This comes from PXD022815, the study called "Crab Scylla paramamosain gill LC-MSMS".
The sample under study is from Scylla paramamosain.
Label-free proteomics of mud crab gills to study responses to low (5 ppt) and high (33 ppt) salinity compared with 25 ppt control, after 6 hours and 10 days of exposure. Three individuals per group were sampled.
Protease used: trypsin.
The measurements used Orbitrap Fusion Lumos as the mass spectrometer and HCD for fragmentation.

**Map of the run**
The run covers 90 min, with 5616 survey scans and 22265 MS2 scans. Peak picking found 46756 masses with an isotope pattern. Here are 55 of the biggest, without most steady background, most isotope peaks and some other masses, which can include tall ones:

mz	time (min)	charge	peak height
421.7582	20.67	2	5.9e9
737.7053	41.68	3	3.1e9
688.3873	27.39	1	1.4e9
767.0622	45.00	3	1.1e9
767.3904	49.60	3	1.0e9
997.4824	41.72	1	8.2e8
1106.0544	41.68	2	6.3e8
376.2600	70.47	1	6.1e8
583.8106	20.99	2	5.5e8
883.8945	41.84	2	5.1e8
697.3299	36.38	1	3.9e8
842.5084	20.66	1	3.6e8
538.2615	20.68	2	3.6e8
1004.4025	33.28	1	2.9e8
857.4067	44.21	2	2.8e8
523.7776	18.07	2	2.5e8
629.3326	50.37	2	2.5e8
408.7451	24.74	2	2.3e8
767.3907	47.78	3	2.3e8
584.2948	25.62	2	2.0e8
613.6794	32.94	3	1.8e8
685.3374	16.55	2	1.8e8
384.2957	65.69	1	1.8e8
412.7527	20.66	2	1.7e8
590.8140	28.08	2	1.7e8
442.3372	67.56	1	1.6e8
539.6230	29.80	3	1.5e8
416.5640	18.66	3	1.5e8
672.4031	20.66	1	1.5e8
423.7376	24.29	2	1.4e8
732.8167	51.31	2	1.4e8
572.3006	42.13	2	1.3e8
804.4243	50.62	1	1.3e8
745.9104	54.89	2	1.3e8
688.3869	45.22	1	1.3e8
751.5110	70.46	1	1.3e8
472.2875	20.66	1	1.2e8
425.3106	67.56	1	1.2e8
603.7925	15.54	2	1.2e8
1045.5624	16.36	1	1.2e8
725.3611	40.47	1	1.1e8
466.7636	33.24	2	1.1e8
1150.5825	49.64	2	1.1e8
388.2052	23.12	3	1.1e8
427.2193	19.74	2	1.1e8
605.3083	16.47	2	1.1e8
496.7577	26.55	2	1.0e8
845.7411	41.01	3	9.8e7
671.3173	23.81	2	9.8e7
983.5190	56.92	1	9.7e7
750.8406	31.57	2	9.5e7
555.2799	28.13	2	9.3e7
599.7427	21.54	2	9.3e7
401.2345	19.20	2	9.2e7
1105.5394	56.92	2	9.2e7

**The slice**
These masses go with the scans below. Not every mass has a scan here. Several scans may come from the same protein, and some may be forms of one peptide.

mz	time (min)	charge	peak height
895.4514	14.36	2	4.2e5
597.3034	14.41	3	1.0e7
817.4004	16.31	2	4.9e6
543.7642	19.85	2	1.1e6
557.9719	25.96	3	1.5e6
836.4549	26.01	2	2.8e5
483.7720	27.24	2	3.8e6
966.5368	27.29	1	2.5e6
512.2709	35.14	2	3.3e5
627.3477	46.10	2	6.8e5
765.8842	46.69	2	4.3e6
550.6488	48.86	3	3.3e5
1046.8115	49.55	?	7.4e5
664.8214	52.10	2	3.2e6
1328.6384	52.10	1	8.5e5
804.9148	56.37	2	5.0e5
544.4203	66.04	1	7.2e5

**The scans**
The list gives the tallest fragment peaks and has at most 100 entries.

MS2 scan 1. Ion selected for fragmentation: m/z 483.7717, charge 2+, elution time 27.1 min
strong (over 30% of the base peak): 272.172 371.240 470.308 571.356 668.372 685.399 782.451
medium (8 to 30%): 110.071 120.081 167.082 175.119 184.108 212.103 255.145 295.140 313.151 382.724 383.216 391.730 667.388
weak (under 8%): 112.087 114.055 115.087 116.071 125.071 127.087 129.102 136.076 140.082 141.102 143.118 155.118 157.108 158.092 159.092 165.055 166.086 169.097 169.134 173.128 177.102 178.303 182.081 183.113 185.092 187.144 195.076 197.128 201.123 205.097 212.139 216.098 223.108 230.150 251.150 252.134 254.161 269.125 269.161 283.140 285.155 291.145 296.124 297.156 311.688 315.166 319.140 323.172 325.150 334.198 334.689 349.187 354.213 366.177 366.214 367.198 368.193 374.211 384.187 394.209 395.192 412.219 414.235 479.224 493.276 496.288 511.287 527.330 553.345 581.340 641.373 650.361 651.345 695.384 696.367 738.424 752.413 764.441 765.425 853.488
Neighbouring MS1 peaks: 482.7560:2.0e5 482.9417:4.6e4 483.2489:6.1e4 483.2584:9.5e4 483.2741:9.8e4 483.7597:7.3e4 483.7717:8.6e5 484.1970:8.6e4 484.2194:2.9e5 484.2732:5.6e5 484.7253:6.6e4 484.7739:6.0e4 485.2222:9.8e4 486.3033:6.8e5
First choice: (ac)-AAPNTVVPR
How sure: confident
From: UBC core domain-containing protein (O3P69_019331, A0AAW0SVC0)
Peaks accounted for:
ion	m/z
immonium R-NH3	112.087
b1	114.055
AP-CO internal	141.102
y1-H2O	157.108
y1-NH3	158.092
b2-H2O	167.082
AP internal	169.097
VP-CO internal	169.134
TV-CO internal	173.128
y1	175.119
TV-H2O internal	183.113
PN-CO internal	184.108
b2	185.092
VP internal	197.128
TV internal	201.123
PN internal	212.103
NT internal	216.098
y2-H2O	254.161
y2-NH3	255.145
y2	272.172
APN internal	283.140
PNT-H2O internal	295.140
NTV-H2O internal	297.156
PNT internal	313.151
NTV internal	315.166
y6-H2O++	334.198
y6-NH3++	334.689
y3-NH3	354.213
y3	371.240
y7-H2O++	382.724
y7-NH3++	383.216
APNT internal	384.187
y7++	391.730
PNTV internal	412.219
NTVV internal	414.235
y4	470.308
b5-H2O	479.224
PNTVV internal	511.287
y5-H2O	553.345
y5	571.356
y6-H2O	667.388
y6-NH3	668.372
y6	685.399
y7-H2O	764.441
y7-NH3	765.425
y7	782.451
y8	853.488

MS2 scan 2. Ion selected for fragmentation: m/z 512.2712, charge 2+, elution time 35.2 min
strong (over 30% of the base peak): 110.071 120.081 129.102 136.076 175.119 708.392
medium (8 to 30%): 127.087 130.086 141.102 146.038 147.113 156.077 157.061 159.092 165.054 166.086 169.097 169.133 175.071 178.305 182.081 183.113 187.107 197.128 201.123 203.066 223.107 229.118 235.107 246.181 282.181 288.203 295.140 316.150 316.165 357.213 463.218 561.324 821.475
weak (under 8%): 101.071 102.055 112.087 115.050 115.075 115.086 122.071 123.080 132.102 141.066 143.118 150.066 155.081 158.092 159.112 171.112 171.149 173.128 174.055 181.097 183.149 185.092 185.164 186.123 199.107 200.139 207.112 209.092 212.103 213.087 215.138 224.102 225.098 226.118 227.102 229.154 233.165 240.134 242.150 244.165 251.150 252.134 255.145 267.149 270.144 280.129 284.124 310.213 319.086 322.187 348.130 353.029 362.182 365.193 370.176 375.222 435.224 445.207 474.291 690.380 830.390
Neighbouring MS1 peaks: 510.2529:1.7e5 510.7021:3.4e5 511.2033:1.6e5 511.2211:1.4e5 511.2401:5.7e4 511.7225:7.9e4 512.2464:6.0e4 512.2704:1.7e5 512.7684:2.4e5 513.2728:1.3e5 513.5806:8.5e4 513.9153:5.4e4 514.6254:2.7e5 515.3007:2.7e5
First choice: SDIFSVEVK
How sure: confident
From: L-serine deaminase (O3P69_003693, A0AAW0UG80)
Peaks accounted for:
ion	m/z
immonium E	102.055
immonium F	120.081
y1-H2O	129.102
y1-NH3	130.086
y1	147.113
a2	175.071
b2	203.066
y2-NH3	229.154
y2	246.181
b3	316.150
y3-H2O	357.213
y3	375.222
a4	435.224
b4-H2O	445.207
b4	463.218
y4	474.291
y5	561.324
y6-H2O	690.380
y6	708.392
y7	821.475

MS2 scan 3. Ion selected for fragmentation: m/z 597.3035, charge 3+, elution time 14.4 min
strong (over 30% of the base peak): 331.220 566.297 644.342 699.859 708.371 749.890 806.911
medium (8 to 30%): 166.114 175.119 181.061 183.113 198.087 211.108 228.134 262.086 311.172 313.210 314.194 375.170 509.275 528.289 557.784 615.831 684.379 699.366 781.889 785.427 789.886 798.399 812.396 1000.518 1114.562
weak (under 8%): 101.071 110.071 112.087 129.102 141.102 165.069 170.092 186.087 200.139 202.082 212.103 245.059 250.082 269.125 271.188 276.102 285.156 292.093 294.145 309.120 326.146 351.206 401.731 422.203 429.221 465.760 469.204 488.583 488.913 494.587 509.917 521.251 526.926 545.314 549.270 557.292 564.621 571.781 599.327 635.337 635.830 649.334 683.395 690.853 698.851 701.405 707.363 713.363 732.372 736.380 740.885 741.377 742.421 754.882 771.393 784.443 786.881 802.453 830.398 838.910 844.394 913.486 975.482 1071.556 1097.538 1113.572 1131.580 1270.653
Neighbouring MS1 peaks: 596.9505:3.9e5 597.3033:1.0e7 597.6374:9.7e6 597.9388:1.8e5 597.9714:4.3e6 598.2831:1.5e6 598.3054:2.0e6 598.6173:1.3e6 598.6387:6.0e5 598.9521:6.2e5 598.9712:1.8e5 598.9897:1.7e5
First choice: INM(ox)QGVNSQTGVVDRR
How sure: confident
From: UBC core domain-containing protein (O3P69_019331, A0AAW0SVC0)
Peaks accounted for:
ion	m/z
immonium Q	101.071
immonium R-NH3	112.087
y2++	166.114
y1	175.119
QG internal	186.087
a2	200.139
NS internal	202.082
b2-NH3	211.108
b2	228.134
NM(ox) internal	262.086
M(ox)Q internal	276.102
QGV internal	285.156
b3-CH4SO	311.172
y2-H2O	313.210
y2-NH3	314.194
y2	331.220
y6++	351.206
b3	375.170
y7++	401.731
y3-NH3	429.221
y8++	465.760
y9++	509.275
y4-NH3	528.289
y4	545.314
y10-H2O++	557.292
y10-NH3++	557.784
y10++	566.297
y11++	615.831
y12-H2O++	635.337
y12-NH3++	635.830
y12++	644.342
y6-H2O	683.395
y6-NH3	684.379
y13-H2O++	699.366
y13-NH3++	699.859
y6	701.405
y13++	708.371
y14-CH4SO++	749.890
y14++	781.889
y7-H2O	784.443
y7-NH3	785.427
y7	802.453
y15-CH4SO++	806.911
y15-NH3++	830.398
y15++	838.910
y8-NH3	913.486
y9-NH3	1000.518
y10-H2O	1113.572
y10-NH3	1114.562
y10	1131.580
y12-NH3	1270.653

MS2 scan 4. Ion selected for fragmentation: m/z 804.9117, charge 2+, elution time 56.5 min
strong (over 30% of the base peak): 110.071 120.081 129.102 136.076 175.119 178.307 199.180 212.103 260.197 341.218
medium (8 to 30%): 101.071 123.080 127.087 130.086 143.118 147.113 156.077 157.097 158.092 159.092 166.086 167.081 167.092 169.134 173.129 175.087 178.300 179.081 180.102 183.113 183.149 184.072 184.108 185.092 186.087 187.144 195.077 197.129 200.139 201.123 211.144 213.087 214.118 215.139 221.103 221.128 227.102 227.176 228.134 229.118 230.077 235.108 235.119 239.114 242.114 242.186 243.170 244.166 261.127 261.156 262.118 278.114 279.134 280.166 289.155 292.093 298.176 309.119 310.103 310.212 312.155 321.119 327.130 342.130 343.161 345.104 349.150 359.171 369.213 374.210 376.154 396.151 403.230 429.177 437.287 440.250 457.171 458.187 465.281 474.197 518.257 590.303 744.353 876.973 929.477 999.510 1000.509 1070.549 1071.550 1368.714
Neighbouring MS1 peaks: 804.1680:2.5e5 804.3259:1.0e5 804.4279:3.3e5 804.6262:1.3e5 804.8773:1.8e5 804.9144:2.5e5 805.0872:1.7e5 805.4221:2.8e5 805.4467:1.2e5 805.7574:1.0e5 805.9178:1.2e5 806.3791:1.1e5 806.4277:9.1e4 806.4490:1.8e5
First choice: (ac)-AQPSLAAALPEDIDR
How sure: probable
From: V-type proton ATPase subunit H (O3P69_010404, A0AAW0TSM3)
Peaks accounted for:
ion	m/z
immonium Q	101.071
y1-NH3	158.092
y1	175.119
a2	214.118
b2	242.114
y3	403.230
y4	518.257
y6	744.353
y9	999.510
y10	1070.549

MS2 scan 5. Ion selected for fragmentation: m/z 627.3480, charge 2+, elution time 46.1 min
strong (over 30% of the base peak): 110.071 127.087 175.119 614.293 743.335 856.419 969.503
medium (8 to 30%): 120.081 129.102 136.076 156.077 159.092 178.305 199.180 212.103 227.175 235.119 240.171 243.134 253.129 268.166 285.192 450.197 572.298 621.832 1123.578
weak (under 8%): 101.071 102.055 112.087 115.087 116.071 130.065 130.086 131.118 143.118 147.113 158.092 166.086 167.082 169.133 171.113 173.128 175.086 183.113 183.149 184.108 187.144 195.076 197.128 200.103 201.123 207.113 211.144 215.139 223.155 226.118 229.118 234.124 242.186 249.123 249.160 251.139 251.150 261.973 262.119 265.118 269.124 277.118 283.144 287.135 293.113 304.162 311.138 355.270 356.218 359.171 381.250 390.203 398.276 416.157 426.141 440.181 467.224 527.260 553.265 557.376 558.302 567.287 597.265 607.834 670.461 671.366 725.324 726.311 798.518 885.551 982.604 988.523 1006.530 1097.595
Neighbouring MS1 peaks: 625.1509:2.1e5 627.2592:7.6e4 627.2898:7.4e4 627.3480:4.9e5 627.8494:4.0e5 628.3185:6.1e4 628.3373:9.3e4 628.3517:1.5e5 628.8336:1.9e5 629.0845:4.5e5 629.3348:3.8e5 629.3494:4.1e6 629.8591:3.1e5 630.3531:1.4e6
First choice: LK(carb)IIEFYER
How sure: probable
Not ruled out: (carb)-LKIIEFYER - unlikely
These differ only in where the modification sits.
From: Uncharacterized protein (O3P69_015884, A0AAW0T7W8)
Fragments explained for the leading candidate:
ion	m/z
immonium E	102.055
immonium R-NH3	112.087
immonium F	120.081
immonium Y	136.076
y1-NH3	158.092
y1	175.119
II-CO internal	199.180
IE-CO internal	215.139
II internal	227.175
IE internal	243.134
EF-CO internal	249.123
YE-CO internal	265.118
b2-NH3	268.166
EF internal	277.118
FY-CO internal	283.144
b2	285.192
y2-NH3	287.135
YE internal	293.113
y2	304.162
FY internal	311.138
IIE internal	356.218
b3-NH3	381.250
IEF internal	390.203
b3	398.276
EFY internal	440.181
y3-NH3	450.197
y3	467.224
IEFY internal	553.265
y4-NH3	597.265
y4	614.293
y5-H2O	725.324
y5-NH3	726.311
y5	743.335
y6	856.419
y7	969.503
y8-NH3	1123.578

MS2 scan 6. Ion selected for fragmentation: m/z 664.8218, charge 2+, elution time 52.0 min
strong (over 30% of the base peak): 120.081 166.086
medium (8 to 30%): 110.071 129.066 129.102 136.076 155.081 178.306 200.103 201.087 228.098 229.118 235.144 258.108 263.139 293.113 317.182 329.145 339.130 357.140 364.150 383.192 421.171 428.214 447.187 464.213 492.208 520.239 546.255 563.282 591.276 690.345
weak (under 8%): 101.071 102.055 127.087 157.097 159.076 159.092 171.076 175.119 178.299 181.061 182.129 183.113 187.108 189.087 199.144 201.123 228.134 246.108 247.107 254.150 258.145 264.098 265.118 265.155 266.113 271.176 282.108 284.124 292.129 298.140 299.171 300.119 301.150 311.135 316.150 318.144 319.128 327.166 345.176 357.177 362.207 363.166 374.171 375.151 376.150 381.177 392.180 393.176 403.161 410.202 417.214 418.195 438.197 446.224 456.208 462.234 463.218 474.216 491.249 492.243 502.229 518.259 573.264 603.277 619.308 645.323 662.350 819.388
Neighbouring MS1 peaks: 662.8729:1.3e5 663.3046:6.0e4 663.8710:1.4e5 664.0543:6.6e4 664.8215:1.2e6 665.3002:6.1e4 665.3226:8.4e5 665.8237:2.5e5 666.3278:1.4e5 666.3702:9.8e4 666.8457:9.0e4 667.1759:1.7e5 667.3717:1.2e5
First choice: AGAEYVVESTGVF
How sure: confident
From: Glyceraldehyde-3-phosphate dehydrogenase (O3P69_000981, A0AAW0USP9)
Peaks accounted for:
ion	m/z
a2	101.071
immonium E	102.055
immonium F	120.081
b2	129.066
immonium Y	136.076
y1	166.086
b3	200.103
STG-H2O internal	228.098
STG internal	246.108
GAE internal	258.108
TGV internal	258.145
y2	265.155
VES-H2O internal	298.140
a4	301.150
b4-H2O	311.135
VES internal	316.150
b4	329.145
STGV internal	345.176
YVV internal	362.207
AEY internal	364.150
EYV-H2O internal	374.171
ESTG internal	375.151
EYV internal	392.180
GAEY internal	421.171
AEYV internal	463.218
a5	464.213
EYVV internal	491.249
b5	492.208
y5-H2O	492.243
a6	563.282
b6-H2O	573.264
b6	591.276
a7	662.350
b7	690.345
b8	819.388

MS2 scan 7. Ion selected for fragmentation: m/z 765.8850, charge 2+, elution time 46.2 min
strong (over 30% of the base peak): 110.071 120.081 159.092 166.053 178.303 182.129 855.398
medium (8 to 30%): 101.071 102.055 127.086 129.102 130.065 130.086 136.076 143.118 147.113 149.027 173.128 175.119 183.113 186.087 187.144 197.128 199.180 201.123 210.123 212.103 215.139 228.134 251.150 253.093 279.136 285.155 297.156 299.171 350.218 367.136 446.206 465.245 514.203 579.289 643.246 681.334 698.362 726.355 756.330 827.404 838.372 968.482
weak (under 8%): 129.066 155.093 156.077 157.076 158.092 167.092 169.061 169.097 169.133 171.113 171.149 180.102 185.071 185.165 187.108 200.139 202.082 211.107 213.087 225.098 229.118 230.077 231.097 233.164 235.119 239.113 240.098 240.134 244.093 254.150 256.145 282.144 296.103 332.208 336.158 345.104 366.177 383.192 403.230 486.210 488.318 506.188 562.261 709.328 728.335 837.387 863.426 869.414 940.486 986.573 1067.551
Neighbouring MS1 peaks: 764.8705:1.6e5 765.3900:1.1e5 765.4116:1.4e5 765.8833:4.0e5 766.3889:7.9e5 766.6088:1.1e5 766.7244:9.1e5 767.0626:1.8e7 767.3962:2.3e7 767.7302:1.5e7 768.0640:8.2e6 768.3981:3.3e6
First choice: VLHDNFEIVQGLM(ox)
How sure: confident
From: Glyceraldehyde-3-phosphate dehydrogenase (O3P69_000981, A0AAW0USP9)
Peaks accounted for:
ion	m/z
immonium Q	101.071
immonium E	102.055
immonium H	110.071
immonium F	120.081
y1	166.053
a2	185.165
y2-CH4SO	215.139
y2	279.136
VQG internal	285.155
QGL internal	299.171
b3-H2O	332.208
y3	336.158
b3	350.218
LHD internal	366.177
HDN internal	367.136
y4-H2O	446.206
b4	465.245
DNFE internal	506.188
HDNF internal	514.203
b5-NH3	562.261
b5	579.289
a6	698.362
b6-NH3	709.328
b6	726.355
a7	827.404
b7-H2O	837.387
b7-NH3	838.372
b7	855.398
a8	940.486
b8	968.482
b9	1067.551

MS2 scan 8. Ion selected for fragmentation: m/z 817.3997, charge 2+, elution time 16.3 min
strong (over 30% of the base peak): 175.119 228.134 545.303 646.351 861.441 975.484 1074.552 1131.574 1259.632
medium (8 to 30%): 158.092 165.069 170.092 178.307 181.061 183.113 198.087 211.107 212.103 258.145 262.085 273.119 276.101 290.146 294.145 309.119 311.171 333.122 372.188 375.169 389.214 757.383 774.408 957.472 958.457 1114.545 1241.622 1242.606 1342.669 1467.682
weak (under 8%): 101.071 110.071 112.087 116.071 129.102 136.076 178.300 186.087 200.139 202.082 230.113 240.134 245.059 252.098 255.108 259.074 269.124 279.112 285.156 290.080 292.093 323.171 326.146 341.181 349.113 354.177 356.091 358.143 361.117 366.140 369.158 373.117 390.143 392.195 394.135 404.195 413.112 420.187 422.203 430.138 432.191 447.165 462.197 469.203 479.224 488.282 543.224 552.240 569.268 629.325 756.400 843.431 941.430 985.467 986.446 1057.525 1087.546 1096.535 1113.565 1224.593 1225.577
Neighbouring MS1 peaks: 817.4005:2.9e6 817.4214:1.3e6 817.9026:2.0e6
Against scan 3, the neutral mass is about 156.10 Da lighter. Shared peaks include that scan's b2, b3 and y1. Moved by the same mass: that scan's y4 to 389.214 (y3 here), y6 to 545.303 (y5 here), y7 to 646.351 (y6 here), y10 to 975.484 (y9 here).
First choice: INM(ox)QGVNSQTGVVDR
How sure: confident
From: UBC core domain-containing protein (O3P69_019331, A0AAW0SVC0)
Peaks accounted for:
ion	m/z
immonium Q	101.071
immonium R-NH3	112.087
y1-NH3	158.092
y1	175.119
QG internal	186.087
a2	200.139
NS internal	202.082
b2-NH3	211.107
QT-H2O internal	212.103
b2	228.134
QT internal	230.113
TGV-H2O internal	240.134
TGV internal	258.145
NM(ox) internal	262.085
y2-NH3	273.119
M(ox)Q internal	276.101
QGV internal	285.156
y2	290.146
b3-CH4SO	311.171
M(ox)QG internal	333.122
b3-NH3	358.143
y3-NH3	372.188
b3	375.169
y3	389.214
NM(ox)Q internal	390.143
M(ox)QGV internal	432.191
NM(ox)QG internal	447.165
y4	488.282
b5-NH3	543.224
y5	545.303
y6-NH3	629.325
y6	646.351
y7-H2O	756.400
y7-NH3	757.383
y7	774.408
y8-H2O	843.431
y8	861.441
y9-H2O	957.472
y9-NH3	958.457
y9	975.484
y10-NH3	1057.525
y10	1074.552
y11-H2O	1113.565
y11-NH3	1114.545
y11	1131.574
y12-H2O	1241.622
y12-NH3	1242.606
y12	1259.632
y13-CH4SO	1342.669

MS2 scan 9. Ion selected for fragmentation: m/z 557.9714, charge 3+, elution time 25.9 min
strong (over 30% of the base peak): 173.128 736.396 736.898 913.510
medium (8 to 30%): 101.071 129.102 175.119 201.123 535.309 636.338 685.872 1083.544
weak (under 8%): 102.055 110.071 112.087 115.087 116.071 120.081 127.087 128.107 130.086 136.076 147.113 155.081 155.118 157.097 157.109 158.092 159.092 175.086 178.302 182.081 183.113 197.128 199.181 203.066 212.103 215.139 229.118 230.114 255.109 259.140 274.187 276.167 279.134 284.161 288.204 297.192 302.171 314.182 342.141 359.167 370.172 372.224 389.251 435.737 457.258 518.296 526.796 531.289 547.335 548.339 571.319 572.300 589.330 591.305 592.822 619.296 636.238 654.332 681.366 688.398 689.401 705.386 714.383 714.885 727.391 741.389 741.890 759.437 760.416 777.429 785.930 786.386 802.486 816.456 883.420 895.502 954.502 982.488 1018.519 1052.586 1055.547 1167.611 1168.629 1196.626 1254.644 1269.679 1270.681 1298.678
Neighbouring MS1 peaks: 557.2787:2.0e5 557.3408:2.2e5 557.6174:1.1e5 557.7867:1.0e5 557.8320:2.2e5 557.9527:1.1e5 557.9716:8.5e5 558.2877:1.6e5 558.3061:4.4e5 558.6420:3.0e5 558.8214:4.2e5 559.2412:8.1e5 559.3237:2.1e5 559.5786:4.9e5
First choice: TVTVSDRPGGIAELTR
How sure: confident
From: L-serine deaminase (O3P69_003693, A0AAW0UG80)
Peaks accounted for:
ion	m/z
immonium E	102.055
immonium R-NH3	112.087
PG-CO internal	127.087
PG internal	155.081
y1-H2O	157.109
y1-NH3	158.092
a2	173.128
y1	175.119
b2-H2O	183.113
LT-H2O internal	197.128
b2	201.123
SD internal	203.066
PGG internal	212.103
LT internal	215.139
y2-NH3	259.140
y2	276.167
b3-H2O	284.161
b3	302.171
SDR internal	359.167
y3-NH3	372.224
y3	389.251
y9++	457.258
y4	518.296
y10-NH3++	526.796
y10++	535.309
y5-H2O	571.319
y5-NH3	572.300
y5	589.330
y11++	592.822
y12++	636.338
y13++	685.872
y14-H2O++	727.391
y14++	736.396
y14++ isotope	736.898
b7-H2O	741.389
y7	759.437
y15++	785.930
y8	816.456
y9-H2O	895.502
y9	913.510
y10-NH3	1052.586
y11-NH3	1167.611
y12-NH3	1254.644

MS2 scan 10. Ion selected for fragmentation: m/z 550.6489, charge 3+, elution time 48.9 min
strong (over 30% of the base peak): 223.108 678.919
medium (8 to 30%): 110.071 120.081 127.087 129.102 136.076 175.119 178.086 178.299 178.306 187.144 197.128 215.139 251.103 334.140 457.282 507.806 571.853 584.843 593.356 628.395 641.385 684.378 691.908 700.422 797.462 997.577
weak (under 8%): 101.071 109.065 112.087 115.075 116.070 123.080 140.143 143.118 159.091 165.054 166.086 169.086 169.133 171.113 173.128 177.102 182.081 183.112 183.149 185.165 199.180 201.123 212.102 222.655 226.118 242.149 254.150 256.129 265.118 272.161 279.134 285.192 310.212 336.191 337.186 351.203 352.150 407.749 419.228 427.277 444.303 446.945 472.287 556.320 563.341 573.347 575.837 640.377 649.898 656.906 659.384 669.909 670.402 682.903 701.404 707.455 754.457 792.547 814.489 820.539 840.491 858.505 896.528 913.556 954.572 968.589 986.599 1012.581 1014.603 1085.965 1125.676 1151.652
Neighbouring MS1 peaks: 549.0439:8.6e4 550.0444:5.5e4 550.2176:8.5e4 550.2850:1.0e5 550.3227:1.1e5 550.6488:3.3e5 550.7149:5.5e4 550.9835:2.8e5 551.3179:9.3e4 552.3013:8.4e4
First choice: SYTIK(carb)TVLQELRR
How sure: probable
From: UBC core domain-containing protein (O3P69_019331, A0AAW0SVC0)
Peaks accounted for:
ion	m/z
immonium Q	101.071
immonium R-NH3	112.087
immonium Y	136.076
TV-CO internal	173.128
y1	175.119
TV-H2O internal	183.112
TI-CO internal	187.144
TI-H2O internal	197.128
TV internal	201.123
TI internal	215.139
y3++	222.655
a2	223.108
LQ internal	242.149
b2	251.103
YT internal	265.118
IK(carb) internal	285.192
b3-H2O	334.140
y5++	351.203
b3	352.150
y6++	407.749
y3-NH3	427.277
y3	444.303
y7++	457.282
y8++	507.806
y4-NH3	556.320
y4	573.347
y9-NH3++	584.843
y9++	593.356
y10-NH3++	641.385
y10++	649.898
y5-NH3	684.378
y11-NH3++	691.908
y11++	700.422
y5	701.404
y6-NH3	797.462
y6	814.489
y7-NH3	896.528
y7	913.556
y8-NH3	997.577
y8	1014.603

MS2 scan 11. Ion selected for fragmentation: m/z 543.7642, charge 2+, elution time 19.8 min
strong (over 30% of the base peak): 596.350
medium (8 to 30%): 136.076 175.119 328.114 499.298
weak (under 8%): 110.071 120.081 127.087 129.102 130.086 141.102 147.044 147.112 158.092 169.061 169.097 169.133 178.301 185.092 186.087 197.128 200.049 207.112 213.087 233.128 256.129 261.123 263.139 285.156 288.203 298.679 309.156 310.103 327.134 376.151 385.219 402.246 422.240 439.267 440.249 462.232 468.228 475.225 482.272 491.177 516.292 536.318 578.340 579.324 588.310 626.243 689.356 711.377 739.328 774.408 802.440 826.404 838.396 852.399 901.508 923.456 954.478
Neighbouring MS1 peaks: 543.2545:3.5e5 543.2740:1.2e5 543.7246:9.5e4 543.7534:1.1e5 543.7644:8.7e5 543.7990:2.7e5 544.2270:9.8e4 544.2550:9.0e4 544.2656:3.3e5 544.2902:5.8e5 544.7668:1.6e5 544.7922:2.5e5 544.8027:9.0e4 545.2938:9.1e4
First choice: YPDDPPNIR
How sure: confident
From: UBC core domain-containing protein (O3P69_019331, A0AAW0SVC0)
Peaks accounted for:
ion	m/z
immonium Y	136.076
y1-NH3	158.092
y1	175.119
PD-CO internal	185.092
PD internal	213.087
a2	233.128
b2	261.123
y2	288.203
y5++	298.679
PPN internal	309.156
PDD internal	328.114
b3	376.151
y3-NH3	385.219
y3	402.246
PPNI internal	422.240
y8++	462.232
y4-NH3	482.272
b4	491.177
y4	499.298
y5-NH3	579.324
y5	596.350
y6	711.377
y7	826.404
y8	923.456

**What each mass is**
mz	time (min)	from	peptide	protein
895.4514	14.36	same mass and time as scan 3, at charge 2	INM(ox)QGVNSQTGVVDRR	UBC core domain-containing protein (A0AAW0SVC0)
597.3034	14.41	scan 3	INM(ox)QGVNSQTGVVDRR	UBC core domain-containing protein (A0AAW0SVC0)
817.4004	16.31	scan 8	INM(ox)QGVNSQTGVVDR	UBC core domain-containing protein (A0AAW0SVC0)
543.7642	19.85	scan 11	YPDDPPNIR	UBC core domain-containing protein (A0AAW0SVC0)
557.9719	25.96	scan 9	TVTVSDRPGGIAELTR	L-serine deaminase (A0AAW0UG80)
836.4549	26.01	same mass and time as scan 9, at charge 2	TVTVSDRPGGIAELTR	L-serine deaminase (A0AAW0UG80)
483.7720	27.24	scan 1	(ac)-AAPNTVVPR	UBC core domain-containing protein (A0AAW0SVC0)
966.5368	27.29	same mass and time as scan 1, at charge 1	(ac)-AAPNTVVPR	UBC core domain-containing protein (A0AAW0SVC0)
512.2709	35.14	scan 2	SDIFSVEVK	L-serine deaminase (A0AAW0UG80)
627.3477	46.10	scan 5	LK(carb)IIEFYER (site uncertain)	Uncharacterized protein (A0AAW0T7W8)
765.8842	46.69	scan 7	VLHDNFEIVQGLM(ox)	Glyceraldehyde-3-phosphate dehydrogenase (A0AAW0USP9)
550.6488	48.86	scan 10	SYTIK(carb)TVLQELRR	UBC core domain-containing protein (A0AAW0SVC0)
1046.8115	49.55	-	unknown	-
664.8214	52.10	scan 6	AGAEYVVESTGVF	Glyceraldehyde-3-phosphate dehydrogenase (A0AAW0USP9)
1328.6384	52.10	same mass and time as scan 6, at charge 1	AGAEYVVESTGVF	Glyceraldehyde-3-phosphate dehydrogenase (A0AAW0USP9)
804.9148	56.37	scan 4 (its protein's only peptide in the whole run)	(ac)-AQPSLAAALPEDIDR	V-type proton ATPase subunit H (A0AAW0TSM3) (rests on one peptide)
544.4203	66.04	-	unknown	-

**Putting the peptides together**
- Scans 1, 3, 8, 10 and 11: 5 peptides of UBC core domain-containing protein (O3P69_019331, A0AAW0SVC0). These scans cover residues 2-10, 72-80, 85-100 and 111-123 of its 142 residues.
- Scans 2 and 9: 2 peptides of L-serine deaminase (O3P69_003693, A0AAW0UG80). These scans cover residues 311-326 and 347-355 of its 396 residues.
- Scans 6 and 7: 2 peptides of Glyceraldehyde-3-phosphate dehydrogenase (O3P69_000981, A0AAW0USP9). These scans cover residues 87-99 and 160-172 of its 334 residues.